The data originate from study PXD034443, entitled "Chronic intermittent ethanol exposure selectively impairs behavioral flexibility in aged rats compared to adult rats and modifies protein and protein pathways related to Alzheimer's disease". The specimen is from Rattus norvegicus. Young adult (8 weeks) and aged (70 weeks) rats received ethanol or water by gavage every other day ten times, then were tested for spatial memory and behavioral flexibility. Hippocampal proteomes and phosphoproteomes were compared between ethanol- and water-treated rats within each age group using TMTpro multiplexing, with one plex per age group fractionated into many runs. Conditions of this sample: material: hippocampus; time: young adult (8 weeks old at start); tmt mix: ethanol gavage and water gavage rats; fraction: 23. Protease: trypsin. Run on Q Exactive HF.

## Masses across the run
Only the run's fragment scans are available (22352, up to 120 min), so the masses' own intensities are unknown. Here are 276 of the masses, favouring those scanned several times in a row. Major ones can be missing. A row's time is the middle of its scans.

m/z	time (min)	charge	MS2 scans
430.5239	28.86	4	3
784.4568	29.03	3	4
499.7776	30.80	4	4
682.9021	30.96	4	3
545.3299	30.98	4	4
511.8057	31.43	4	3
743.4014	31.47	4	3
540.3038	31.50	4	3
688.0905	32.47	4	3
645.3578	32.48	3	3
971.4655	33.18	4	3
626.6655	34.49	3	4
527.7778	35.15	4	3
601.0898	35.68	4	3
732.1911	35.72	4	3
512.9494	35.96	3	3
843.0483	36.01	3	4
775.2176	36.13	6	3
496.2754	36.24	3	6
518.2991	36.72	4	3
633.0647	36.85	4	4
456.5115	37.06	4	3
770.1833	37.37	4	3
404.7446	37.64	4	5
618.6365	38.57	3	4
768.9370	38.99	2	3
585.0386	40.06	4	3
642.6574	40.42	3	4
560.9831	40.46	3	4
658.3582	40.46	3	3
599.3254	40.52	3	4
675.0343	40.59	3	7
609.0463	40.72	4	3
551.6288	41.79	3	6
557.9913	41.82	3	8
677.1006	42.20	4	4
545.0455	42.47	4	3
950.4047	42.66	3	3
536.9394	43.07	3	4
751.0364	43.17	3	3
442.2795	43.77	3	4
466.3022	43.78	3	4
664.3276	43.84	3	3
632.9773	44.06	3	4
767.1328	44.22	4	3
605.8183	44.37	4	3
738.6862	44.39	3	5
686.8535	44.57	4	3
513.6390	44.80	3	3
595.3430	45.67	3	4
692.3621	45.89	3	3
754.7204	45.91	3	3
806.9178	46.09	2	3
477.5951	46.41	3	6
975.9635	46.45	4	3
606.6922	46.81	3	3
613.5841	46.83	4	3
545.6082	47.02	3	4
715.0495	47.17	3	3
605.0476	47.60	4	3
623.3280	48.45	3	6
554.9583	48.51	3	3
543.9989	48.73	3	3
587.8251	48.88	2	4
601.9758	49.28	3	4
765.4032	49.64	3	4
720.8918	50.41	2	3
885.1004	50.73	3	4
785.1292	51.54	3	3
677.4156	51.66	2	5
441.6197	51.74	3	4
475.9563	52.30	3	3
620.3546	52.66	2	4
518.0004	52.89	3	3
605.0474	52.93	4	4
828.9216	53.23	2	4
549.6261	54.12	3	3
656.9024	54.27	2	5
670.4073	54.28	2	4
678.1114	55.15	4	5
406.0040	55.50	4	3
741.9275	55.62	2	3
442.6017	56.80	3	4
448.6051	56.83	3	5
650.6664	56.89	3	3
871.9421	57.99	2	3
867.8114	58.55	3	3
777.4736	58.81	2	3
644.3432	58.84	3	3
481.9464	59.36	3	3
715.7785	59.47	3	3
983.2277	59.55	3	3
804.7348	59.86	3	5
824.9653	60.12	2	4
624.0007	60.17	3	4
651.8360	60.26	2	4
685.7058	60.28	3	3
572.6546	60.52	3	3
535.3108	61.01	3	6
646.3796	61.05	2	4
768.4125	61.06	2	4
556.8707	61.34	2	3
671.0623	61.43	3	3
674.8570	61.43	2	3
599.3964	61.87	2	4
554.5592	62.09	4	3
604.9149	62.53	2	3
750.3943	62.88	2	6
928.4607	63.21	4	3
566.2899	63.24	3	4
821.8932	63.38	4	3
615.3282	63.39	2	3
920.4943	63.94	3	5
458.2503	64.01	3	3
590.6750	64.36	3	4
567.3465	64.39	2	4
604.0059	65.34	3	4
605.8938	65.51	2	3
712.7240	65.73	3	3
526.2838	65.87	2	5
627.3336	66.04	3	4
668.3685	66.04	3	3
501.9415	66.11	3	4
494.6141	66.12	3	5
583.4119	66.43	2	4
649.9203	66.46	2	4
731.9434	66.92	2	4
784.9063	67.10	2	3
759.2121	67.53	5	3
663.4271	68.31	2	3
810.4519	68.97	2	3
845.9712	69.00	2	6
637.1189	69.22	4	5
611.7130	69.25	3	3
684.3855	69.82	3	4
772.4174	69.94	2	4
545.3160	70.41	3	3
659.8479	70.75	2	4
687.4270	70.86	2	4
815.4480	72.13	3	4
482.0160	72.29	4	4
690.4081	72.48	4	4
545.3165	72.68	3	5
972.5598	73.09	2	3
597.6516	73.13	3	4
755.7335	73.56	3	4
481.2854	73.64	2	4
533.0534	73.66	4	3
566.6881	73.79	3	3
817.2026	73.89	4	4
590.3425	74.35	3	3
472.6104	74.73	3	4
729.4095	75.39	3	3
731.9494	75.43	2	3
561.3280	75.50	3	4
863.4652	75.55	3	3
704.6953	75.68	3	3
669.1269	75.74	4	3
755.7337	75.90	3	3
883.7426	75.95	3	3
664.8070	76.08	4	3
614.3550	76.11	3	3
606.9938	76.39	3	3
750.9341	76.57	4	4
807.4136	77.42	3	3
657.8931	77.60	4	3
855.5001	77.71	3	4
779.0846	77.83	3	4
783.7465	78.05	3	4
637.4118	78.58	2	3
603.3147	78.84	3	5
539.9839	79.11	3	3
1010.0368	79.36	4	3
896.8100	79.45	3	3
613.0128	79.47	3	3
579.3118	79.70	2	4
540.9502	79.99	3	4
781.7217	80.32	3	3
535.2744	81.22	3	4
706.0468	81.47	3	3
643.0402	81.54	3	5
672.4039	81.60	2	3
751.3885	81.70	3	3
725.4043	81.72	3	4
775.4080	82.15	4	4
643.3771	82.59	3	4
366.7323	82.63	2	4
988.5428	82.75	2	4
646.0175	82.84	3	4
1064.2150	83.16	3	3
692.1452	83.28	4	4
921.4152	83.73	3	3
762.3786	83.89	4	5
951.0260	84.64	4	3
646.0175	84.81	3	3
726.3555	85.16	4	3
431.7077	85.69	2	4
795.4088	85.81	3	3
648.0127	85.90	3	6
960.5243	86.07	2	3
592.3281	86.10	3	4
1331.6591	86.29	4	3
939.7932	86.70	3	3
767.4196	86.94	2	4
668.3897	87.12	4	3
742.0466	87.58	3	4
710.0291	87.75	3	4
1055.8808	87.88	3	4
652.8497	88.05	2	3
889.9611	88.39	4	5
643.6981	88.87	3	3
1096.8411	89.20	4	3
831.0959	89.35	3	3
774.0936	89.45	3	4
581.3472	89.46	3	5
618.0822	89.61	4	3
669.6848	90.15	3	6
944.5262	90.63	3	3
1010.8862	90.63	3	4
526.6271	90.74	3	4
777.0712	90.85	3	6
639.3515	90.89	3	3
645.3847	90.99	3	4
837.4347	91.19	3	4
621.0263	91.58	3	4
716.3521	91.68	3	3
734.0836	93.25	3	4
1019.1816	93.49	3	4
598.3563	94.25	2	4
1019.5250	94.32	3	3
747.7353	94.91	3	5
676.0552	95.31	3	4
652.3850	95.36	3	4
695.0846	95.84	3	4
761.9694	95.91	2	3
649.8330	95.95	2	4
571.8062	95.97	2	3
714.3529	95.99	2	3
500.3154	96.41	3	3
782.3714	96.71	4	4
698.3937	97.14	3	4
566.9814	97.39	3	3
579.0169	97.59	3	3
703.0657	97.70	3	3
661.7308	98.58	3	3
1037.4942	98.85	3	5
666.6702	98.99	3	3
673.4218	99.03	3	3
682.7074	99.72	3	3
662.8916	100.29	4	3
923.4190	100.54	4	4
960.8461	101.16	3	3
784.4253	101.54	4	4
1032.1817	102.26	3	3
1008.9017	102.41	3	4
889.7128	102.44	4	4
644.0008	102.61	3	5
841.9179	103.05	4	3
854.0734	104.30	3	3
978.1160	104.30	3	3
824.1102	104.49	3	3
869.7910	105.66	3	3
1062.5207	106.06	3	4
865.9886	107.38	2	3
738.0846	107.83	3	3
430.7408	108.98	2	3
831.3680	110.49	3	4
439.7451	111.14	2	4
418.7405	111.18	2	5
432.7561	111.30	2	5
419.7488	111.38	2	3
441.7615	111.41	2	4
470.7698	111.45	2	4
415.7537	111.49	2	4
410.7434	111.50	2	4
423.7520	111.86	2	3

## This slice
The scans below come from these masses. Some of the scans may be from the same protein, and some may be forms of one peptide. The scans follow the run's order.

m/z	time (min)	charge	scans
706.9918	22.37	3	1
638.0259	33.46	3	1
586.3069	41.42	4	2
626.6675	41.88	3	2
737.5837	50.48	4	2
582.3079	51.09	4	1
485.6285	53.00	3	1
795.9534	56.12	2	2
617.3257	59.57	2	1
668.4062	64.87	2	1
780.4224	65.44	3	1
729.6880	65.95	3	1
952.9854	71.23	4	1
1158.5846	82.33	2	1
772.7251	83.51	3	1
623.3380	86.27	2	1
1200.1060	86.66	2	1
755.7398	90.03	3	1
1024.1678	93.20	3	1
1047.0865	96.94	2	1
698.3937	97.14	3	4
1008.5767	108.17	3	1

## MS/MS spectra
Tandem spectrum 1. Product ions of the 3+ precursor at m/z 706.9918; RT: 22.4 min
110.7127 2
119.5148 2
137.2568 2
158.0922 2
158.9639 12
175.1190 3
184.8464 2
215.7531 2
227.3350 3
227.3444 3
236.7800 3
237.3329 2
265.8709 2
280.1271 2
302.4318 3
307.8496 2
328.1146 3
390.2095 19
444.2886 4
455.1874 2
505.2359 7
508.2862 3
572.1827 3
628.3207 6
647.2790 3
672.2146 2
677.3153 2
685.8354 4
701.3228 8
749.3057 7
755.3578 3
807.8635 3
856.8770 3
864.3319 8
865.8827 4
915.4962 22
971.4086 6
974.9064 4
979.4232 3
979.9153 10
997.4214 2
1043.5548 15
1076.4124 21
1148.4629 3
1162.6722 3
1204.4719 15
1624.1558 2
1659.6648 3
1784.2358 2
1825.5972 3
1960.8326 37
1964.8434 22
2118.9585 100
Interpreted peaks: 175.1190 y1+ +R; 390.2095 y4+ +GAS; 505.2359 y5+ +D; 749.3057 y7+ +ED; 864.3319 y8+ +D; 1076.4124 y10+ +PD; 1204.4719 y12+ +GA; 915.4962 b6+; 1043.5548 b8+ +GA; 628.3207 b10++ +PD; 685.8354 b11++ +D; 807.8635 b13++ +ED; 158.0922 y1-NH3+; 677.3153 b11-NH3++; 856.8770 b14-NH3++; 701.3228 precursor-NH3+++; 2118.9585 precursor+; 328.1146 int. PDD; 455.1874 int. PGAND; 572.1827 int. PDDED
Proposed sequence: (tmtpro)-RPGANDGAPDDEDDGASR (0.90)
From: Sodium/calcium exchanger 2 (Slc8a2, P48768)

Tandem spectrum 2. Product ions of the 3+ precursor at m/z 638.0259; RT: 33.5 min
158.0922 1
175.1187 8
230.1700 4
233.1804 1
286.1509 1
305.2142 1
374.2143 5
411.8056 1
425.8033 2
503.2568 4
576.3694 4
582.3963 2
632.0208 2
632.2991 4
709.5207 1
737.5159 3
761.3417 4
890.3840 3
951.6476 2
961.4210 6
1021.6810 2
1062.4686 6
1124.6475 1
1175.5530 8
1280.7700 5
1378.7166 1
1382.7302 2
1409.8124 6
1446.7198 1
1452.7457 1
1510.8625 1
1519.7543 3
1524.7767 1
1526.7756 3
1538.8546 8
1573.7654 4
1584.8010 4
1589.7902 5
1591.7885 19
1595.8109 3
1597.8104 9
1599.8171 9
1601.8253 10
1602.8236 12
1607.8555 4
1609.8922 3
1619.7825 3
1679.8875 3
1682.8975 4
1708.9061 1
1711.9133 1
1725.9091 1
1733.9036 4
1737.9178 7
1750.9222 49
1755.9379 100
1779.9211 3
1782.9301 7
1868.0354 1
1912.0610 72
Interpreted peaks: 175.1187 y1+ +R; 374.2143 y3+ +AQ; 503.2568 y4+ +E; 632.2991 y5+ +E; 761.3417 y6+ +E; 890.3840 y7+ +E; 961.4210 y8+ +A; 1062.4686 y9+ +T; 1175.5530 y10+ +L; 737.5159 b1+ +(tmtpro)-K(tmtpro); 425.8033 b2++ +L; 951.6476 b3+ +T; 576.3694 b5++ +AE; 1280.7700 b6+ +E; 1409.8124 b7+ +E; 1538.8546 b8+ +E; 1609.8922 b9+ +A; 158.0922 y1-NH3+; 286.1509 y2-NH3+; 709.5207 a1+; 1510.8625 a8+; 632.0208 precursor-H2O+++; 1912.0610 precursor+; 305.2142 cleaved tag
Proposed sequence: (tmtpro)-K(tmtpro)LTAEEEEAQR (0.99)
From: Sodium/calcium exchanger 2 (Slc8a2, P48768)

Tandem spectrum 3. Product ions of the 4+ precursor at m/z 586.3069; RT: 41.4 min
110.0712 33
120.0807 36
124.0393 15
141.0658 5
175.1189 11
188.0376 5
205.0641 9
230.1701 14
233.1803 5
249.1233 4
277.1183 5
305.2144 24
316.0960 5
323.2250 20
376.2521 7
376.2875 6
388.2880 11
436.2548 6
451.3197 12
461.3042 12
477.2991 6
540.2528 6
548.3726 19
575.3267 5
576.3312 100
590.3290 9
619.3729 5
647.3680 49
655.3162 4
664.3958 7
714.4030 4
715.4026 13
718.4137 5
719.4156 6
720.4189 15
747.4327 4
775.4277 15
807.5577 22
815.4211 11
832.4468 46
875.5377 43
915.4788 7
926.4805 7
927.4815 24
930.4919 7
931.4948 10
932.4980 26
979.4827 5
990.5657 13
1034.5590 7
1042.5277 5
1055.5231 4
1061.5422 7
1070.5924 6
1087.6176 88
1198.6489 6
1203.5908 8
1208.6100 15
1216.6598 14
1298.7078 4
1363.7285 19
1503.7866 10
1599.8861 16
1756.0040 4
Interpreted peaks: 451.3197 y1+ +K(tmtpro); 548.3726 y2+ +P; 875.5377 y6+; 990.5657 y7+ +D; 1087.6176 y8+ +P; 1216.6598 y9+ +E; 1363.7285 y10+ +F; 461.3042 b2+ +(tmtpro)-VG; 576.3312 b3+ +D; 647.3680 b4+ +A; 775.4277 b5+ +Q; 832.4468 b6+ +G; 979.4827 b7+ +M(ox); 1070.5924 y8-NH3+; 1198.6489 y9-H2O+; 1503.7866 y12-CH4SO+; 815.4211 b6-NH3+; 915.4788 b7-CH4SO+; 376.2875 a1+; 619.3729 a4+; 747.4327 a5+; 205.0641 int. GM(ox); 249.1233 int. FE-CO; 277.1183 int. FE; 540.2528 int. PDGGGR; 120.0807 imm(F); 305.2144 cleaved tag
Proposed sequence: (tmtpro)-VGDAQGM(ox)FEPDGGGRPK(tmtpro) (0.99)
From: Sodium/calcium exchanger 2 (Slc8a2, P48768)

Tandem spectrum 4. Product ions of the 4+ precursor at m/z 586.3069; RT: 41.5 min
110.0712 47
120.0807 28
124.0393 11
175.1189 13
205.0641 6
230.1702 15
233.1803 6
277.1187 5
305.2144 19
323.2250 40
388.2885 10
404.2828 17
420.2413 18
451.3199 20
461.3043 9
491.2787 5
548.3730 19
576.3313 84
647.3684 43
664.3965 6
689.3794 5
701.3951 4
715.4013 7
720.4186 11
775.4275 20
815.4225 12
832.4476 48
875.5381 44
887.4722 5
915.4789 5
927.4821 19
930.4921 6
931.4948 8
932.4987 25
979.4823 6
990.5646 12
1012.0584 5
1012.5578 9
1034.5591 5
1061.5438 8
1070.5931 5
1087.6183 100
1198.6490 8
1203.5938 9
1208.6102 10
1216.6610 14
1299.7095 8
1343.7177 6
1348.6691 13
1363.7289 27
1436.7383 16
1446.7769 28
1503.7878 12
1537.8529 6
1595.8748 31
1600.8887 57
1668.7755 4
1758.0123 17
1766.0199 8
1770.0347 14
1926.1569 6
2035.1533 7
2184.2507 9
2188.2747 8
The same precursor as scan 3 and at about the same time. Recurring here: scan 3's b7+, y1+, y2+, y6+, y7+, y8+, y9+ and y10+.
Interpreted peaks: 451.3199 y1+ +K(tmtpro); 548.3730 y2+ +P; 875.5381 y6+; 990.5646 y7+ +D; 1087.6183 y8+ +P; 1216.6610 y9+ +E; 1363.7289 y10+ +F; 404.2828 b1+ +(tmtpro)-V; 461.3043 b2+ +G; 576.3313 b3+ +D; 647.3684 b4+ +A; 775.4275 b5+ +Q; 832.4476 b6+ +G; 979.4823 b7+ +M(ox); 1070.5931 y8-NH3+; 1198.6490 y9-H2O+; 1503.7878 y12-CH4SO+; 815.4225 b6-NH3+; 205.0641 int. GM(ox); 277.1187 int. FE; 120.0807 imm(F); 305.2144 cleaved tag
Proposed sequence: (tmtpro)-VGDAQGM(ox)FEPDGGGRPK(tmtpro) (0.99)
From: Sodium/calcium exchanger 2 (Slc8a2, P48768)

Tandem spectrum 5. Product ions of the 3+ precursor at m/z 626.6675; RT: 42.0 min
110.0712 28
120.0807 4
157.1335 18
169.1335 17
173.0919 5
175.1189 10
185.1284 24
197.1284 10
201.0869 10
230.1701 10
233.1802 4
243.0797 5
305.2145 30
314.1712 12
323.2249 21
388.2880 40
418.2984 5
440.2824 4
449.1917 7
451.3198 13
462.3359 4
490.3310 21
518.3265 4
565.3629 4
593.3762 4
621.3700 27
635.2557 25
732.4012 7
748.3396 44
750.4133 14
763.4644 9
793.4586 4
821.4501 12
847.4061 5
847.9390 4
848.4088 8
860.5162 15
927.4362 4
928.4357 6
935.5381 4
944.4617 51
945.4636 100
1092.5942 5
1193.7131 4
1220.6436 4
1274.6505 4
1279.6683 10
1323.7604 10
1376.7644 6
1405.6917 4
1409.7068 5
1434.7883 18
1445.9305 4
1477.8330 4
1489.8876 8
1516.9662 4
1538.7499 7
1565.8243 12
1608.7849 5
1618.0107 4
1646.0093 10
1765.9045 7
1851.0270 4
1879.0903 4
Interpreted peaks: 175.1189 y1+ +R; 449.1917 y3+ +NC(cam); 635.2557 y5+ +GE; 748.3396 y6+ +L; 847.4061 y7+ +V; 944.4617 y8+ +P; 1376.7644 y9+ +K(tmtpro); 185.1284 b2+ +IA; 314.1712 b3+ +E; 927.4362 y8-NH3+; 157.1335 a2+; 621.3700 int. MGK(tmtpro); 750.4133 int. EMGK(tmtpro); 305.2145 cleaved tag
Proposed sequence: IAEMGK(tmtpro)PVLGENC(cam)R (0.99)
From: Sodium/calcium exchanger 2 (Slc8a2, P48768)

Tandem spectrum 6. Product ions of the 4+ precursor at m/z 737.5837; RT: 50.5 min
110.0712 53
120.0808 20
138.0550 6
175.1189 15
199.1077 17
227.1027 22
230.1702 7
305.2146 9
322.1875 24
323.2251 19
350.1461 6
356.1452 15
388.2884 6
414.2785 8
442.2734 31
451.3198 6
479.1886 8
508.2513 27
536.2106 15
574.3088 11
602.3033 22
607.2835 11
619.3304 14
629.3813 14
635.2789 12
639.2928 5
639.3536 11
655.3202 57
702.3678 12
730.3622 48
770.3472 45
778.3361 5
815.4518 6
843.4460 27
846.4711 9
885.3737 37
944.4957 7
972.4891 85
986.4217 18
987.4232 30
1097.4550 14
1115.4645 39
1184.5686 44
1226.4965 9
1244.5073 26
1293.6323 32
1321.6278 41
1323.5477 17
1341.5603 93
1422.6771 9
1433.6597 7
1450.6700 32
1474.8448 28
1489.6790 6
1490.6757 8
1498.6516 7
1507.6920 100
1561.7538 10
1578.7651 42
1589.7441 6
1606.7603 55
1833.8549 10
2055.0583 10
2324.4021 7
Interpreted peaks: 175.1189 y1+ +R; 322.1875 y2+ +F; 508.2513 y4+ +GE; 655.3202 y5+ +F; 770.3472 y6+ +D; 885.3737 y7+ +D; 986.4217 y8+ +T; 1115.4645 y9+ +E; 1244.5073 y10+ +E; 1341.5603 y11+ +P; 442.2734 b1+ +(tmtpro)-H; 602.3033 b2+ +C(cam); 730.3622 b3+ +Q; 843.4460 b4+ +L; 972.4891 b5+ +E; 1184.5686 b7+ +PD; 1321.6278 b8+ +H; 1450.6700 b9+ +E; 1507.6920 b10+ +G; 1606.7603 b11+ +V; 1097.4550 y9-H2O+; 1226.4965 y10-H2O+; 1323.5477 y11-H2O+; 1489.6790 b10-H2O+; 1490.6757 b10-NH3+; 1589.7441 b11-NH3+; 414.2785 a1+; 574.3088 a2+; 702.3678 a3+; 815.4518 a4+; 944.4957 a5+; 1293.6323 a8+; 1422.6771 a9+; 1578.7651 a11+; 199.1077 int. EP-CO; 227.1027 int. EP; 350.1461 int. PDH; 356.1452 int. PEE; 479.1886 int. EPDH; 536.2106 int. PDHEG; 635.2789 int. PDHEGV; 110.0712 imm(H); 120.0808 imm(F); 305.2146 cleaved tag
Proposed sequence: (tmtpro)-HC(cam)QLEPDHEGVPEETDDFGEFR (0.99)
From: Transportin 3 (Tnpo3, D4AAM0)

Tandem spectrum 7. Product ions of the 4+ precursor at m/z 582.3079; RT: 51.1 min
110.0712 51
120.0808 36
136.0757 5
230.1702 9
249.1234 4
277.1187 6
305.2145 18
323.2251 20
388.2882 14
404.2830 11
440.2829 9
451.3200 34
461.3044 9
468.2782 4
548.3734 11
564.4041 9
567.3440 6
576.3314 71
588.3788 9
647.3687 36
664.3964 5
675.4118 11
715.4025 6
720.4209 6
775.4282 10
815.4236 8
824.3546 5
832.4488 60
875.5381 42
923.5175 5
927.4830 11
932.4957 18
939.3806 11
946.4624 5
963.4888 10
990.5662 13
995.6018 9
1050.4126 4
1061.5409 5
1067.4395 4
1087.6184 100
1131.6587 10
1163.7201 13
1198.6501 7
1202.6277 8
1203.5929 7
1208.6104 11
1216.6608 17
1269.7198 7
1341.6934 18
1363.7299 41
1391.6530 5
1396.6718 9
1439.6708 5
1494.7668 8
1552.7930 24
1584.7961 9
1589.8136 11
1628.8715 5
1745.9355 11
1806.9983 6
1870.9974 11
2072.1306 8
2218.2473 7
Compared with scan 3, this peptide measures about 16.00 Da lighter. Recurring here: scan 3's b6+, y1+, y2+, y6+, y7+, y8+, y9+ and y10+. Shifted by that mass: scan 3's b7+ to 963.4888.
Interpreted peaks: 451.3200 y1+ +K(tmtpro); 548.3734 y2+ +P; 875.5381 y6+; 990.5662 y7+ +D; 1087.6184 y8+ +P; 1216.6608 y9+ +E; 1363.7299 y10+ +F; 1494.7668 y11+ +M; 404.2830 b1+ +(tmtpro)-V; 461.3044 b2+ +G; 576.3314 b3+ +D; 647.3687 b4+ +A; 775.4282 b5+ +Q; 832.4488 b6+ +G; 963.4888 b7+ +M; 1198.6501 y9-H2O+; 815.4236 b6-NH3+; 946.4624 b7-NH3+; 249.1234 int. FE-CO; 277.1187 int. FE; 120.0808 imm(F); 305.2145 cleaved tag
Proposed sequence: (tmtpro)-VGDAQGMFEPDGGGRPK(tmtpro) (0.99)
From: Sodium/calcium exchanger 2 (Slc8a2, P48768)

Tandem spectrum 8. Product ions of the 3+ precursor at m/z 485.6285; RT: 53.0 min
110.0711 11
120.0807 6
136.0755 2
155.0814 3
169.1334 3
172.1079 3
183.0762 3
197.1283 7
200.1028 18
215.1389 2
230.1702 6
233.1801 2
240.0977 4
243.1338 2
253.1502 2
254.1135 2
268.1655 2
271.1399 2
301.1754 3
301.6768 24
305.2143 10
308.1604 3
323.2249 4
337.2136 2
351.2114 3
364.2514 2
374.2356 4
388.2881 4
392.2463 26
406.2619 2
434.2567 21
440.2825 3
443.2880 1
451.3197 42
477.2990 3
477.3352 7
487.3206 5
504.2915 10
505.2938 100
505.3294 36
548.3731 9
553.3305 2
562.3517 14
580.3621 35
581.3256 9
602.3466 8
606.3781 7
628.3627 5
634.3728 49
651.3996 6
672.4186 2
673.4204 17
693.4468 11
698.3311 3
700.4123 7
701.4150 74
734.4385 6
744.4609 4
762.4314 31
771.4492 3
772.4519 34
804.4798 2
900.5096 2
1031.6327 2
Interpreted peaks: 451.3197 y1+ +K(tmtpro); 580.3621 y2+ +E; 693.4468 y3+ +L; 392.2463 b1+ +(tmtpro)-S; 505.3294 b2+ +I; 634.3728 b3+ +E; 762.4314 b4+ +Q; 562.3517 y2-H2O+; 804.4798 y4-NH3+; 487.3206 b2-H2O+; 364.2514 a1+; 477.3352 a2+; 606.3781 a3+; 734.4385 a4+; 305.2143 cleaved tag
Proposed sequence: (tmtpro)-SIEQLEK(tmtpro) (0.99)
From: Glycerol-3-phosphate dehydrogenase [NAD(+)], cytoplasmic (Gpd1, O35077)

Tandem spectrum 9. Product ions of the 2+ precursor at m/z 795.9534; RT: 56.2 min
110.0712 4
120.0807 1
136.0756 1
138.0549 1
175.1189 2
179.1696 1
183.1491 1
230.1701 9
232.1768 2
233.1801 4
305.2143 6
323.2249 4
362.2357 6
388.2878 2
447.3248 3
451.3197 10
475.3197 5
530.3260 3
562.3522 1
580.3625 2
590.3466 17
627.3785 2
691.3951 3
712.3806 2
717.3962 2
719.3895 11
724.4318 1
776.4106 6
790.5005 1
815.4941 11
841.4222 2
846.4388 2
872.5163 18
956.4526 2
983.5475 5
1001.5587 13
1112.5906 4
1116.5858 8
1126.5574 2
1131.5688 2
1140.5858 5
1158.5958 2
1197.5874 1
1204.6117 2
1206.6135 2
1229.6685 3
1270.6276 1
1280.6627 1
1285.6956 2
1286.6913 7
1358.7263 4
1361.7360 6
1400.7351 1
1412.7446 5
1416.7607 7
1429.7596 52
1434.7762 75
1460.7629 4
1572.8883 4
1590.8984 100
Interpreted peaks: 451.3197 y1+ +K(tmtpro); 815.4941 y5+; 872.5163 y6+ +G; 1001.5587 y7+ +E; 1116.5858 y8+ +D; 1229.6685 y9+ +I; 362.2357 b1+ +(tmtpro)-G; 475.3197 b2+ +I; 590.3466 b3+ +D; 719.3895 b4+ +E; 776.4106 b5+ +G; 1140.5858 b9+; 983.5475 y7-H2O+; 447.3248 a2+; 562.3522 a3+; 691.3951 a4+; 1112.5906 a9+; 1590.8984 precursor+; 305.2143 cleaved tag
Proposed sequence: (tmtpro)-GIDEGPN(-nh3)GLK(tmtpro) (0.70)
From: Glycerol-3-phosphate dehydrogenase [NAD(+)], cytoplasmic (Gpd1, O35077), if the peptide is right

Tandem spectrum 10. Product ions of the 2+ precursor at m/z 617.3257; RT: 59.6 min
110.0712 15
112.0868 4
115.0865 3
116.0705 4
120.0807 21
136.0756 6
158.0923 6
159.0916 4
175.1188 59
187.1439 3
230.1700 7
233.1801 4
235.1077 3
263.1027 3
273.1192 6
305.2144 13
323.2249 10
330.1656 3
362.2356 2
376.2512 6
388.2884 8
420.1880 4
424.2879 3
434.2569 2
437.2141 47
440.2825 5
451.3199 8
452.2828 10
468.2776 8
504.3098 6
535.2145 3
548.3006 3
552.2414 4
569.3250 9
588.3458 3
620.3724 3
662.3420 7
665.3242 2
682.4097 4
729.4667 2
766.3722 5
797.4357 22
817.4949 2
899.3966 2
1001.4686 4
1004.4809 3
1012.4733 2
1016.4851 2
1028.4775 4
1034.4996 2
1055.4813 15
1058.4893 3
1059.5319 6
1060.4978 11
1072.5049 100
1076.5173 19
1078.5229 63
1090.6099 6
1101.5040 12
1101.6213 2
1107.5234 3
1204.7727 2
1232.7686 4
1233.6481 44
Interpreted peaks: 175.1188 y1+ +R; 437.2141 y3+ +FD; 552.2414 y4+ +D; 665.3242 y5+ +L; 766.3722 y6+ +T; 468.2776 b1+ +(tmtpro)-Y; 569.3250 b2+ +T; 682.4097 b3+ +L; 797.4357 b4+ +D; 1059.5319 b6+ +FD; 158.0923 y1-NH3+; 273.1192 y2-NH3+; 420.1880 y3-NH3+; 535.2145 y4-NH3+; 440.2825 a1+; 1233.6481 precursor+; 330.1656 int. TLD; 112.0868 imm(R-NH3); 120.0807 imm(F); 136.0756 imm(Y); 305.2144 cleaved tag
Proposed sequence: (tmtpro)-YTLDFDR (0.99)
From: Aggrecan core protein (Acan, P07897)

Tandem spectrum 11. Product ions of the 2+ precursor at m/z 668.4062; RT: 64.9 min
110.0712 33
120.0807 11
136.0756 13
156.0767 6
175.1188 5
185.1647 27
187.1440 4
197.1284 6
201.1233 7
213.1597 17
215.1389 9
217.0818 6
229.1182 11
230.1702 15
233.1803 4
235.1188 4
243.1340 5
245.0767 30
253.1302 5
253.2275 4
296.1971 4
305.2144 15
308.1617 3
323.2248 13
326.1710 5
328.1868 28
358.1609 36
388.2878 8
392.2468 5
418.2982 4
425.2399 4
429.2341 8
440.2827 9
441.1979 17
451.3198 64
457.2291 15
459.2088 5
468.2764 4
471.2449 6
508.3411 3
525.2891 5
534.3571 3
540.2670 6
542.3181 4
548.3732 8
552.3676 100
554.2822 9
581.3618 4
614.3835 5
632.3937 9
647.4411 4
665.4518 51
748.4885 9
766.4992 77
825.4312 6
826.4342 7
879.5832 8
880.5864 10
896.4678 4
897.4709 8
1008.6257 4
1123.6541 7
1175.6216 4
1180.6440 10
Interpreted peaks: 451.3198 y1+ +K(tmtpro); 552.3676 y2+ +T; 665.4518 y3+ +L; 766.4992 y4+ +T; 879.5832 y5+ +L; 1008.6257 y6+ +E; 1123.6541 y7+ +D; 213.1597 b2+ +VL; 328.1868 b3+ +D; 457.2291 b4+ +E; 534.3571 y2-H2O+; 647.4411 y3-H2O+; 748.4885 y4-H2O+; 185.1647 a2+; 429.2341 a4+; 187.1440 int. LT-CO; 197.1284 int. LT-H2O; 201.1233 int. LD-CO; 215.1389 int. LT; 217.0818 int. DE-CO; 229.1182 int. LD; 243.1340 int. EL; 245.0767 int. DE; 358.1609 int. LDE; 459.2088 int. DELT; 471.2449 int. LDEL; 305.2144 cleaved tag
Proposed sequence: VLDELTLTK(tmtpro) (0.99)
From: Keratin, type I cytoskeletal 10 (KRT10, P13645, Homo sapiens) (or a close relative), a common contaminant

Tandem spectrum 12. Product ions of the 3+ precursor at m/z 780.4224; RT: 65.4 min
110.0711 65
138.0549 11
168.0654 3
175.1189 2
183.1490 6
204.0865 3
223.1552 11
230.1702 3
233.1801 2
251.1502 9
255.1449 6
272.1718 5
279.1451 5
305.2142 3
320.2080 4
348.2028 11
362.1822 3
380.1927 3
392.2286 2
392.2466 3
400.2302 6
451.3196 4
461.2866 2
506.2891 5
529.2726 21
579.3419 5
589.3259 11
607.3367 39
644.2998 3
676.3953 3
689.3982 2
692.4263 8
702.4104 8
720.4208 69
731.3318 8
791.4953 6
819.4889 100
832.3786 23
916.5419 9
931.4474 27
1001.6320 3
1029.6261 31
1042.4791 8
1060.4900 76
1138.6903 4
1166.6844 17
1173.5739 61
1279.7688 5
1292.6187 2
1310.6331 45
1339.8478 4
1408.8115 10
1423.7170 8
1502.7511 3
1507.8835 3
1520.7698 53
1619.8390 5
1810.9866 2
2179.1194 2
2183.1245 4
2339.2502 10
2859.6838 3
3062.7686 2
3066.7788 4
Interpreted peaks: 175.1189 y1+ +R; 272.1718 y2+ +P; 400.2302 y3+ +Q; 529.2726 y4+ +E; 644.2998 y5+ +D; 731.3318 y6+ +S; 832.3786 y7+ +T; 931.4474 y8+ +V; 1060.4900 y9+ +E; 1173.5739 y10+ +I; 1310.6331 y11+ +H; 1423.7170 y12+ +I; 1520.7698 y13+ +P; 1619.8390 y14+ +V; 392.2466 b1+ +(tmtpro)-S; 506.2891 b2+ +N; 607.3367 b3+ +T; 720.4208 b4+ +L; 819.4889 b5+ +V; 916.5419 b6+ +P; 1029.6261 b7+ +I; 1166.6844 b8+ +H; 1279.7688 b9+ +I; 1408.8115 b10+ +E; 1507.8835 b11+ +V; 1810.9866 b14+ +TSD; 255.1449 y2-NH3+; 1042.4791 y9-H2O+; 1292.6187 y11-H2O+; 1502.7511 y13-H2O+; 589.3259 b3-H2O+; 702.4104 b4-H2O+; 579.3419 a3+; 692.4263 a4+; 791.4953 a5+; 1001.6320 a7+; 1138.6903 a8+; 2339.2502 precursor+; 223.1552 int. IH-CO; 251.1502 int. IH; 348.2028 int. PIH; 362.1822 int. HIE-H2O; 380.1927 int. HIE; 461.2866 int. PIHI; 689.3982 int. PIHIEV; 110.0711 imm(H); 305.2142 cleaved tag
Proposed sequence: (tmtpro)-SNTLVPIHIEVTSDEQPR (0.99)
From: Sorbin and SH3 domain-containing protein 2 (Sorbs2, O35413)

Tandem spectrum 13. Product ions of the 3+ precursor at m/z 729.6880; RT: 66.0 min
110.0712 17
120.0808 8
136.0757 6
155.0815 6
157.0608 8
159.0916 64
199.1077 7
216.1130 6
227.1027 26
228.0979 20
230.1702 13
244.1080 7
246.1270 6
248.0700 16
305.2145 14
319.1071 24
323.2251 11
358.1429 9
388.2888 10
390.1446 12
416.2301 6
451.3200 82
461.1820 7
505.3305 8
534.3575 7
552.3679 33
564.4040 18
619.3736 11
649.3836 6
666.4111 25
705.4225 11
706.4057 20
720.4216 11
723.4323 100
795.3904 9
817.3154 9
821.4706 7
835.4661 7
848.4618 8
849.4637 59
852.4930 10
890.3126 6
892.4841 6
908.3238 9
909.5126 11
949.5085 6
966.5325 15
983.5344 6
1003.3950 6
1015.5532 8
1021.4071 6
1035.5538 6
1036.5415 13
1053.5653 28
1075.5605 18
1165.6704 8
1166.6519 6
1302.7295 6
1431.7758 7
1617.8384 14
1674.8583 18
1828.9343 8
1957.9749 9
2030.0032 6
Interpreted peaks: 451.3200 y1+ +K(tmtpro); 552.3679 y2+ +T; 666.4111 y3+ +N; 723.4323 y4+ +G; 909.5126 y5+ +W; 966.5325 y6+ +G; 1053.5653 y7+ +S; 1166.6519 y8+ +I; 248.0700 b2+ +SC(cam); 319.1071 b3+ +A; 390.1446 b4+ +A; 461.1820 b5+ +A; 908.3238 b9+; 1021.4071 b10+ +L; 534.3575 y2-H2O+; 649.3836 y3-NH3+; 705.4225 y4-H2O+; 706.4057 y4-NH3+; 892.4841 y5-NH3+; 949.5085 y6-NH3+; 1035.5538 y7-H2O+; 1036.5415 y7-NH3+; 890.3126 b9-H2O+; 1003.3950 b10-H2O+; 216.1130 int. GW-CO; 244.1080 int. GW; 159.0916 imm(W); 305.2145 cleaved tag
Proposed sequence: SC(cam)AAAGTEC(cam)LISGWGNTK(tmtpro) (0.99)
From: Trypsin (P00761, Sus scrofa), a common contaminant

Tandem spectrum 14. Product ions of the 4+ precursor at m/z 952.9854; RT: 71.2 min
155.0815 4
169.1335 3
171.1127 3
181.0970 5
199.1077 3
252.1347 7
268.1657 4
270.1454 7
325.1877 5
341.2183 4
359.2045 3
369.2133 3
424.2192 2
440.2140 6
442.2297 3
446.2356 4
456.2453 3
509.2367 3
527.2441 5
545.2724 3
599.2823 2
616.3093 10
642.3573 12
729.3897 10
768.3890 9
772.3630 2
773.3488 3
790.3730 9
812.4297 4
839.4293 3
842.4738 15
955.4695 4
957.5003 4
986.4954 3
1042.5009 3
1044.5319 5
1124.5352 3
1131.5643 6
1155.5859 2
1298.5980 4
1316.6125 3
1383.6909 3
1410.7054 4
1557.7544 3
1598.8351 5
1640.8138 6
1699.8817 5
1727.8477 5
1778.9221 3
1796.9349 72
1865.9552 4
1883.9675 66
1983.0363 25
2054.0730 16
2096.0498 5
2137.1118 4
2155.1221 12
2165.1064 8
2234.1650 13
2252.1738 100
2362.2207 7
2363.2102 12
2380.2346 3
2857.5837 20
Interpreted peaks: 359.2045 y3+ +PSR; 446.2356 y4+ +S; 642.3573 y6+ +PV; 729.3897 y7+ +S; 842.4738 y8+ +I; 957.5003 y9+ +D; 1044.5319 y10+ +S; 1131.5643 y11+ +S
Proposed sequence: (tmtpro)-SSPGLYNAPVQDSLQPTAVSPTYSSDISPVSPSR (0.90)
From: Synaptopodin (Synpo, Q9Z327)

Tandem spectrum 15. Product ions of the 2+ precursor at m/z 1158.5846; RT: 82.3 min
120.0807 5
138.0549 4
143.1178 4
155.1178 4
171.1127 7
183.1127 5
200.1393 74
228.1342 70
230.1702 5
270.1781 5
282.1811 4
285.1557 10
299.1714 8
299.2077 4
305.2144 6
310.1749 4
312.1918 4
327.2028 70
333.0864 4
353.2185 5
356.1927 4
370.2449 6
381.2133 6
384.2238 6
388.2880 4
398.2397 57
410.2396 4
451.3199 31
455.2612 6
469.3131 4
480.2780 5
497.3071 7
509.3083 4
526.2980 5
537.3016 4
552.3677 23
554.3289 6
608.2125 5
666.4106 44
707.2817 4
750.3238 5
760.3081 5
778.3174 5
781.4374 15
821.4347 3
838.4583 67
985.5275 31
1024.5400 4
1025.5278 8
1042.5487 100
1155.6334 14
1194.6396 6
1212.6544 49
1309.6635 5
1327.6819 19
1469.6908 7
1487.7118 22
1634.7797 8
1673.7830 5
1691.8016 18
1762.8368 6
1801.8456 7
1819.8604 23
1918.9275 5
Interpreted peaks: 451.3199 y1+ +K(tmtpro); 552.3677 y2+ +T; 666.4106 y3+ +N; 781.4374 y4+ +D; 838.4583 y5+ +G; 985.5275 y6+ +F; 1042.5487 y7+ +G; 1155.6334 y8+ +L; 1212.6544 y9+ +G; 1327.6819 y10+ +D; 1487.7118 y11+ +C(cam); 1634.7797 y12+ +F; 1691.8016 y13+ +G; 1762.8368 y14+ +A; 1819.8604 y15+ +G; 1918.9275 y16+ +V; 228.1342 b2+ +NI; 327.2028 b3+ +V; 398.2397 b4+ +A; 497.3071 b5+ +V; 554.3289 b6+ +G; 821.4347 y5-NH3+; 1024.5400 y7-H2O+; 1025.5278 y7-NH3+; 1194.6396 y9-H2O+; 1309.6635 y10-H2O+; 1469.6908 y11-H2O+; 1673.7830 y13-H2O+; 1801.8456 y15-H2O+; 310.1749 b3-NH3+; 381.2133 b4-NH3+; 480.2780 b5-NH3+; 537.3016 b6-NH3+; 200.1393 a2+; 299.2077 a3+; 370.2449 a4+; 469.3131 a5+; 143.1178 int. VA-CO; 171.1127 int. VA; 285.1557 int. VGAG; 299.1714 int. AVGA; 333.0864 int. C(cam)DG; 120.0807 imm(F); 305.2144 cleaved tag
Proposed sequence: NIVAVGAGFC(cam)DGLGFGDNTK(tmtpro) (0.99)
From: Glycerol-3-phosphate dehydrogenase [NAD(+)], cytoplasmic (Gpd1, O35077)

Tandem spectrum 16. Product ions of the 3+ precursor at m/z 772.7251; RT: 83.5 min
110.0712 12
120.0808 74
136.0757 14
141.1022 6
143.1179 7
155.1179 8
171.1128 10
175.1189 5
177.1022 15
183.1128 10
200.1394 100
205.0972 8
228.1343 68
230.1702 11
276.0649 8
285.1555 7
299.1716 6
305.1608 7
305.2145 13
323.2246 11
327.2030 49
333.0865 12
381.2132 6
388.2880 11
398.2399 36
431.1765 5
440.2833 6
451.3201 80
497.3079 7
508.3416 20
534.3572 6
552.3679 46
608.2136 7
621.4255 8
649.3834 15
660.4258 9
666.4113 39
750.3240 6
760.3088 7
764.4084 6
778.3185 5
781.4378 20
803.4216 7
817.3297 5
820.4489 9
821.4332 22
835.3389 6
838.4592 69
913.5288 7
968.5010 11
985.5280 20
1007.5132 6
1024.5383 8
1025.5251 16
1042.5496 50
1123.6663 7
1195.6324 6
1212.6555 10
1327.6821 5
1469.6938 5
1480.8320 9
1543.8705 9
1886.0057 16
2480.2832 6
Same neutral mass as scan 15, in a different charge state. Shared peaks include scan 15's y2+, y3+, y4+, y5+, y6+, y7+, y9+ and y10+.
Interpreted peaks: 451.3201 y1+ +K(tmtpro); 552.3679 y2+ +T; 666.4113 y3+ +N; 781.4378 y4+ +D; 838.4592 y5+ +G; 985.5280 y6+ +F; 1042.5496 y7+ +G; 1212.6555 y9+ +GL; 1327.6821 y10+ +D; 228.1343 b2+ +NI; 327.2030 b3+ +V; 398.2399 b4+ +A; 497.3079 b5+ +V; 534.3572 y2-H2O+; 649.3834 y3-NH3+; 764.4084 y4-NH3+; 820.4489 y5-H2O+; 821.4332 y5-NH3+; 968.5010 y6-NH3+; 1024.5383 y7-H2O+; 1025.5251 y7-NH3+; 1195.6324 y9-NH3+; 1469.6938 y11-H2O+; 381.2132 b4-NH3+; 200.1394 a2+; 143.1179 int. VA-CO; 171.1128 int. VA; 177.1022 int. GF-CO; 205.0972 int. GF; 276.0649 int. C(cam)D; 285.1555 int. VGAG; 299.1716 int. AVGA; 333.0865 int. C(cam)DG; 120.0808 imm(F); 305.2145 cleaved tag
Proposed sequence: NIVAVGAGFC(cam)DGLGFGDNTK(tmtpro) (0.99)
From: Glycerol-3-phosphate dehydrogenase [NAD(+)], cytoplasmic (Gpd1, O35077)

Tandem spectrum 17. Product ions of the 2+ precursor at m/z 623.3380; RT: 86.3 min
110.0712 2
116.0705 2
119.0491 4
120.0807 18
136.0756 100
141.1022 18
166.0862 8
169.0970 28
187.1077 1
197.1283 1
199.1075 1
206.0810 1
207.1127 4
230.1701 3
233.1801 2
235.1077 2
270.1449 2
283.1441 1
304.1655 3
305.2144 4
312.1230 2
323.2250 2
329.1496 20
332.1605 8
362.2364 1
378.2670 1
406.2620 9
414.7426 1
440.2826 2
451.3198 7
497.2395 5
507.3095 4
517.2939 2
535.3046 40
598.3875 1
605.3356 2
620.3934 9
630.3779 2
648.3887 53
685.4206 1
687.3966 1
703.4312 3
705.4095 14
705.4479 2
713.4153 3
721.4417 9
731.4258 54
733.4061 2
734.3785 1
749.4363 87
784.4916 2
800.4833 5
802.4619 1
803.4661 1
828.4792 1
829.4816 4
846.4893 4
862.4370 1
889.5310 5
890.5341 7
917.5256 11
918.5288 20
Interpreted peaks: 166.0862 y1+ +F; 329.1496 y2+ +Y; 497.2395 y4+ +PA; 406.2620 b1+ +(tmtpro)-T; 535.3046 b2+ +E; 648.3887 b3+ +L; 749.4363 b4+ +T; 846.4893 b5+ +P; 917.5256 b6+ +A; 517.2939 b2-H2O+; 630.3779 b3-H2O+; 731.4258 b4-H2O+; 828.4792 b5-H2O+; 378.2670 a1+; 507.3095 a2+; 620.3934 a3+; 721.4417 a4+; 889.5310 a6+; 141.1022 int. PA-CO; 169.0970 int. PA; 199.1075 int. TP; 207.1127 int. AY-CO; 235.1077 int. AY; 270.1449 int. TPA; 332.1605 int. PAY; 120.0807 imm(F); 136.0756 imm(Y); 305.2144 cleaved tag
Proposed sequence: (tmtpro)-TELTPAYF (0.99)
From: Dihydropteridine reductase (Qdpr, P11348)

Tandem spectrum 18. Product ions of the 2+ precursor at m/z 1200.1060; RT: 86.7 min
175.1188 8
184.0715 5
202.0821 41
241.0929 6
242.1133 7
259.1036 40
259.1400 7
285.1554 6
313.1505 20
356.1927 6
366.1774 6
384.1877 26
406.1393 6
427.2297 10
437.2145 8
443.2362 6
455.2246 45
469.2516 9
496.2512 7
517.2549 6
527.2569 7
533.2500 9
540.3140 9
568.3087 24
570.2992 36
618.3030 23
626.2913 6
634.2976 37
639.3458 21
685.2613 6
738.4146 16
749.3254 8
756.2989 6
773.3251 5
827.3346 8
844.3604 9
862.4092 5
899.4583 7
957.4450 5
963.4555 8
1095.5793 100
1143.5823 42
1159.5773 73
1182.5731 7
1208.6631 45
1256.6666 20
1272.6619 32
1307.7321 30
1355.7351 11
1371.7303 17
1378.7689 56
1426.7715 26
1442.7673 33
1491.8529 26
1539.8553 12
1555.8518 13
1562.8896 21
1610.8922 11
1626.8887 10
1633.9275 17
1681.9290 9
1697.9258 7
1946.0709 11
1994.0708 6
Interpreted peaks: 175.1188 y1+ +R; 533.2500 y4+ +PM(ox)N; 634.2976 y5+ +T; 749.3254 y6+ +D; 862.4092 y7+ +L; 963.4555 y8+ +T; 1159.5773 y10+ +PV; 1272.6619 y11+ +L; 1371.7303 y12+ +V; 1442.7673 y13+ +A; 1555.8518 y14+ +I; 1626.8887 y15+ +A; 1697.9258 y16+ +A; 202.0821 b2+ +NS; 259.1036 b3+ +G; 773.3251 b9+; 844.3604 b10+ +A; 957.4450 b11+ +I; 469.2516 y4-CH4SO+; 570.2992 y5-CH4SO+; 899.4583 y8-CH4SO+; 1095.5793 y10-CH4SO+; 1208.6631 y11-CH4SO+; 1307.7321 y12-CH4SO+; 1378.7689 y13-CH4SO+; 1491.8529 y14-CH4SO+; 1562.8896 y15-CH4SO+; 1633.9275 y16-CH4SO+; 1946.0709 y20-CH4SO+; 184.0715 b2-H2O+; 241.0929 b3-H2O+; 685.2613 b8-NH3+; 756.2989 b9-NH3+; 827.3346 b10-NH3+; 242.1133 int. PSG; 313.1505 int. PSGA; 384.1877 int. PSGAA; 455.2246 int. PSGAAA
Proposed sequence: NSGMPSGAAAIAVLPVTLDTPM(ox)NR (0.90) / NSGMPSGAAAIAVLPVTLDTP(ox)MNR (0.10)
From: Dihydropteridine reductase (Qdpr, P11348)

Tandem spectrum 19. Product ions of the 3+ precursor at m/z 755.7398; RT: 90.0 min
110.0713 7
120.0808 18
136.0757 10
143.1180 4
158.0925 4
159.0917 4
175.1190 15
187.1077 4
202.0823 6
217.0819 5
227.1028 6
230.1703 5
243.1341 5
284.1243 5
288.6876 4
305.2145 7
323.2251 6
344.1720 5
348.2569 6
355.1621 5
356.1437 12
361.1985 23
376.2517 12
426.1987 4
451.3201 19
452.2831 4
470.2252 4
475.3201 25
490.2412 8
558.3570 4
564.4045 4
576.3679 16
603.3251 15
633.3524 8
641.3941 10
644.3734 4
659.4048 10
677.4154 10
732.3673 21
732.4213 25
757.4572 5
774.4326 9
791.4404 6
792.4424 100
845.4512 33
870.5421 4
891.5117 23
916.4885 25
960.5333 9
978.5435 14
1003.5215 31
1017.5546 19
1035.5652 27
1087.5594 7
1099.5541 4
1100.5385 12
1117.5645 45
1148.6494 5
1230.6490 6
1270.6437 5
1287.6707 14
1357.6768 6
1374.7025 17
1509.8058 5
Interpreted peaks: 175.1190 y1+ +R; 361.1985 y2+ +W; 490.2412 y3+ +E; 603.3251 y4+ +L; 732.3673 y5+ +E; 845.4512 y6+ +L; 916.4885 y7+ +A; 1003.5215 y8+ +S; 1117.5645 y9+ +N; 1230.6490 y10+ +L; 1287.6707 y11+ +G; 1374.7025 y12+ +S; 376.2517 b1+ +(tmtpro)-A; 475.3201 b2+ +V; 576.3679 b3+ +T; 677.4154 b4+ +T; 792.4424 b5+ +D; 891.5117 b6+ +V; 978.5435 b7+ +S; 1035.5652 b8+ +G; 1148.6494 b9+ +L; 158.0925 y1-NH3+; 344.1720 y2-NH3+; 1099.5541 y9-H2O+; 1100.5385 y9-NH3+; 1270.6437 y11-NH3+; 1357.6768 y12-NH3+; 558.3570 b3-H2O+; 659.4048 b4-H2O+; 774.4326 b5-H2O+; 960.5333 b7-H2O+; 1017.5546 b8-H2O+; 348.2569 a1+; 187.1077 int. VS; 202.0823 int. NS; 217.0819 int. TD; 243.1341 int. LE; 159.0917 imm(W); 305.2145 cleaved tag
Proposed sequence: (tmtpro)-AVTTDVSGLNSALELEWR (0.99)
From: Uncharacterized protein RGD1310509_predicted (Ccp110, A6I8I5)

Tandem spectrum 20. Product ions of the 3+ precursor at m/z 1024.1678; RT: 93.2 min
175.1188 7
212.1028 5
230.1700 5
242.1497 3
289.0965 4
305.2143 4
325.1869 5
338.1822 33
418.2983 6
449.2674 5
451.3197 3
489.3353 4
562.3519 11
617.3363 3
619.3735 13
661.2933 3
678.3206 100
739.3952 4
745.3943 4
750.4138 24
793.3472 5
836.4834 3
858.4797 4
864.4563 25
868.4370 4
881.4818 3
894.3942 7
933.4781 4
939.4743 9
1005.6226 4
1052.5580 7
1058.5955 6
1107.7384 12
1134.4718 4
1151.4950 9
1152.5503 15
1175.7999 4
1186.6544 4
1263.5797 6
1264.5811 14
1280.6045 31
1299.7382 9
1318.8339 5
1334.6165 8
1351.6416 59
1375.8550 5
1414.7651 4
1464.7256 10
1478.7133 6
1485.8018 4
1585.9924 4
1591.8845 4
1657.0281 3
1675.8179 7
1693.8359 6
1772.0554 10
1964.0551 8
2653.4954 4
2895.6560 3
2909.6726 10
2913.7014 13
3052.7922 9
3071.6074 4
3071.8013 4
Interpreted peaks: 175.1188 y1+ +R; 338.1822 y2+ +Y; 678.3206 y6+; 793.3472 y7+ +D; 894.3942 y8+ +T; 1151.4950 y10+ +QE; 1264.5811 y11+ +I; 1478.7133 y13+ +TL; 449.2674 b2+ +(tmtpro)-GS; 562.3519 b3+ +L; 619.3735 b4+ +G; 750.4138 b5+ +M; 864.4563 b6+ +N; 1152.5503 b8+ +C(cam)Q; 1280.6045 b9+ +Q; 1351.6416 b10+ +A; 1464.7256 b11+ +L; 1693.8359 b13+ +QT; 661.2933 y6-NH3+; 1134.4718 y10-NH3+; 1263.5797 b9-NH3+; 1334.6165 b10-NH3+; 1675.8179 b13-H2O+; 242.1497 int. LQ; 289.0965 int. C(cam)Q; 305.2143 cleaved tag
Proposed sequence: (tmtpro)-GSLGMNC(cam)QQALQTLIQETDPGADYR (0.99)
From: Golgi apparatus protein 1 (Glg1, Q62638)

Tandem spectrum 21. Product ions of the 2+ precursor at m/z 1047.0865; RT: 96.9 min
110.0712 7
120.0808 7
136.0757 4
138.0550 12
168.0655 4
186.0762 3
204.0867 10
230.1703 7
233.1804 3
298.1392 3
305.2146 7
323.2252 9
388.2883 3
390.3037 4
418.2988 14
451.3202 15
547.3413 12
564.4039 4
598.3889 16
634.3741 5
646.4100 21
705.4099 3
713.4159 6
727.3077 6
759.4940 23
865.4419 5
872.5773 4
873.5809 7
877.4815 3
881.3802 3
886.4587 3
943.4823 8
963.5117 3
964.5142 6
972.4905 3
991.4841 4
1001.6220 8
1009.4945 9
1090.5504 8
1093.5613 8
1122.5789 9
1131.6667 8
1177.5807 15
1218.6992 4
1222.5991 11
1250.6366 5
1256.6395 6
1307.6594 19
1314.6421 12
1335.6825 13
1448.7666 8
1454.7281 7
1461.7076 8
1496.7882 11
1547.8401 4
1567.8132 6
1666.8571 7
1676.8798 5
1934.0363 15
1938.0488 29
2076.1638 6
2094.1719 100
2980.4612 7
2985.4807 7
Interpreted peaks: 451.3202 y1+ +K(tmtpro); 598.3889 y2+ +F; 713.4159 y3+ +D; 963.5117 y5+ +SY; 418.2988 b1+ +(tmtpro)-L; 547.3413 b2+ +E; 646.4100 b3+ +V; 759.4940 b4+ +I; 872.5773 b5+ +I; 1001.6220 b6+ +E; 390.3037 a1+; 120.0808 imm(F); 136.0757 imm(Y); 305.2146 cleaved tag
Proposed sequence: (tmtpro)-LEVIIEESYDFK(tmtpro) (0.99)
From: Sodium/calcium exchanger 2 (Slc8a2, P48768)

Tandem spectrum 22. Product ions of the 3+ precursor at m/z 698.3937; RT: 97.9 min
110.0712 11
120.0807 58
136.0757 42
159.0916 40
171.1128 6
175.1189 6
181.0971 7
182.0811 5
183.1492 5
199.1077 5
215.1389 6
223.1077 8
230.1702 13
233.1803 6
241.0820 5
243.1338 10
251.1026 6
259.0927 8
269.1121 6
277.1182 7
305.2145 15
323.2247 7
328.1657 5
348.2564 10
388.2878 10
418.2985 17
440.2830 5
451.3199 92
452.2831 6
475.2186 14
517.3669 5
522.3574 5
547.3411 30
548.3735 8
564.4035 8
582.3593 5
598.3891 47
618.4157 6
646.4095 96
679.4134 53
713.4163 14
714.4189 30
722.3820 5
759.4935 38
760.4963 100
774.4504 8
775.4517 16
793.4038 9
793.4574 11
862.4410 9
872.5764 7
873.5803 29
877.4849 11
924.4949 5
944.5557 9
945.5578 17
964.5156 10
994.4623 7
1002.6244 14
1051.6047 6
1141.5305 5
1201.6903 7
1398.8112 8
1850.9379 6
The same neutral mass as scan 21, in a different charge state. Shared peaks include that scan's b1+, b2+, b3+, b4+, b5+, y1+, y2+ and y3+.
Interpreted peaks: 451.3199 y1+ +K(tmtpro); 598.3891 y2+ +F; 713.4163 y3+ +D; 418.2985 b1+ +(tmtpro)-L; 547.3411 b2+ +E; 646.4095 b3+ +V; 759.4935 b4+ +I; 872.5764 b5+ +I; 618.4157 a3+; 215.1389 int. IE-CO; 223.1077 int. SY-CO; 241.0820 int. EE-H2O; 243.1338 int. IE; 251.1026 int. SY; 259.0927 int. EE; 120.0807 imm(F); 136.0757 imm(Y); 305.2145 cleaved tag
Proposed sequence: (tmtpro)-LEVIIEESYDFK(tmtpro) (0.99)
From: Sodium/calcium exchanger 2 (Slc8a2, P48768)

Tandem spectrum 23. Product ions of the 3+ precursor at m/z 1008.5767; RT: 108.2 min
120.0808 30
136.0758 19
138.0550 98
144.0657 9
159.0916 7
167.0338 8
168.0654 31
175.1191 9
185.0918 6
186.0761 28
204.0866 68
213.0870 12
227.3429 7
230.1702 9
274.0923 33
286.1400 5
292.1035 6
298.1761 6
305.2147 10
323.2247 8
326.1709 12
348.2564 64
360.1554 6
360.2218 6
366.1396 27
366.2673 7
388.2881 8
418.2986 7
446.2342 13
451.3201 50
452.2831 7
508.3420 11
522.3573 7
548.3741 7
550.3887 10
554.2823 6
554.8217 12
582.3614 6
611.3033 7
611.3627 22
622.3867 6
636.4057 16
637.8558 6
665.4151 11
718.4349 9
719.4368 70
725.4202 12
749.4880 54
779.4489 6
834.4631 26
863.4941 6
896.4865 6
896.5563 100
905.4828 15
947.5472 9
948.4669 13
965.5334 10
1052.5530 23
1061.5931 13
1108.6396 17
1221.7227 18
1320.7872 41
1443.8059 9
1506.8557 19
Interpreted peaks: 451.3201 y1+ +K(tmtpro); 508.3420 y2+ +G; 622.3867 y3+ +N; 719.4368 y4+ +P; 360.2218 y4++; 834.4631 y5+ +D; 947.5472 y6+ +I; 1061.5931 y7+ +N; 452.2831 b1+ +(tmtpro)-F; 636.4057 b3+ +AL; 749.4880 b4+ +I; 896.5563 b5+ +F; 1108.6396 b7+ +PD; 1221.7227 b8+ +L; 1320.7872 b9+ +V; 1506.8557 b11+ +EG; 185.0918 int. PD-CO; 213.0870 int. PD; 286.1400 int. VEG; 326.1709 int. PDL; 360.1554 int. FPD; 554.2823 int. PDLVE; 611.3033 int. PDLVEG; 120.0808 imm(F); 305.2147 cleaved tag
Proposed sequence: (tmtpro)-FALIFPDLVEGLVLMNIDPNGK(tmtpro) (0.99)
From: Protein NDRG4 (Ndrg4, Q9Z2L9)

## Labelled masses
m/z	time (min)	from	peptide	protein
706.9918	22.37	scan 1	(tmtpro)-RPGANDGAPDDEDDGASR	Slc8a2
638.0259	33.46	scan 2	(tmtpro)-K(tmtpro)LTAEEEEAQR	Slc8a2
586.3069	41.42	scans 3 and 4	(tmtpro)-VGDAQGM(ox)FEPDGGGRPK(tmtpro)	Slc8a2
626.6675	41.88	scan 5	IAEMGK(tmtpro)PVLGENC(cam)R	Slc8a2
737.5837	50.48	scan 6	(tmtpro)-HC(cam)QLEPDHEGVPEETDDFGEFR	Tnpo3
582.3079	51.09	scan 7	(tmtpro)-VGDAQGMFEPDGGGRPK(tmtpro)	Slc8a2
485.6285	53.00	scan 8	(tmtpro)-SIEQLEK(tmtpro)	Gpd1
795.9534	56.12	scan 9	(tmtpro)-GIDEGPN(-nh3)GLK(tmtpro) (uncertain)	Gpd1, if the peptide is right
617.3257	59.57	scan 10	(tmtpro)-YTLDFDR	Acan
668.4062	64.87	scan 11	VLDELTLTK(tmtpro)	KRT10 of Homo sapiens (or a close relative), a contaminant
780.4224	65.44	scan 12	(tmtpro)-SNTLVPIHIEVTSDEQPR	Sorbs2
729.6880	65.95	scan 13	SC(cam)AAAGTEC(cam)LISGWGNTK(tmtpro)	Trypsin (P00761) of Sus scrofa, a contaminant
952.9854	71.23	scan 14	(tmtpro)-SSPGLYNAPVQDSLQPTAVSPTYSSDISPVSPSR	Synpo
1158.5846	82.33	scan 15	NIVAVGAGFC(cam)DGLGFGDNTK(tmtpro)	Gpd1
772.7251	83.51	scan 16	NIVAVGAGFC(cam)DGLGFGDNTK(tmtpro)	Gpd1
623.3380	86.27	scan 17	(tmtpro)-TELTPAYF	Qdpr
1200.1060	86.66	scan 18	NSGMPSGAAAIAVLPVTLDTPM(ox)NR (site uncertain)	Qdpr
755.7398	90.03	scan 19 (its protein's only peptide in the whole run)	(tmtpro)-AVTTDVSGLNSALELEWR	Ccp110 (rests on one peptide)
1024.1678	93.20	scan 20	(tmtpro)-GSLGMNC(cam)QQALQTLIQETDPGADYR	Glg1
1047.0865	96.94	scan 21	(tmtpro)-LEVIIEESYDFK(tmtpro)	Slc8a2
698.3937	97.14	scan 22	(tmtpro)-LEVIIEESYDFK(tmtpro)	Slc8a2
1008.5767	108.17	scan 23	(tmtpro)-FALIFPDLVEGLVLMNIDPNGK(tmtpro)	Ndrg4

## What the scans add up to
- Scans 1, 2, 3, 4, 5, 7, 21 and 22: 5 peptides of Sodium/calcium exchanger 2 (Slc8a2, P48768). These scans cover residues 378-395, 487-503 and 634-670 of its 921 residues.
- Scans 8, 15 and 16: 2 peptides of Glycerol-3-phosphate dehydrogenase [NAD(+)], cytoplasmic (Gpd1, O35077). These scans cover residues 205-224 and 283-289 of its 349 residues. Scan 9 may belong here too.
- Scans 17 and 18: 2 peptides of Dihydropteridine reductase (Qdpr, P11348). These scans cover residues 165-188 and 234-241 of its 241 residues.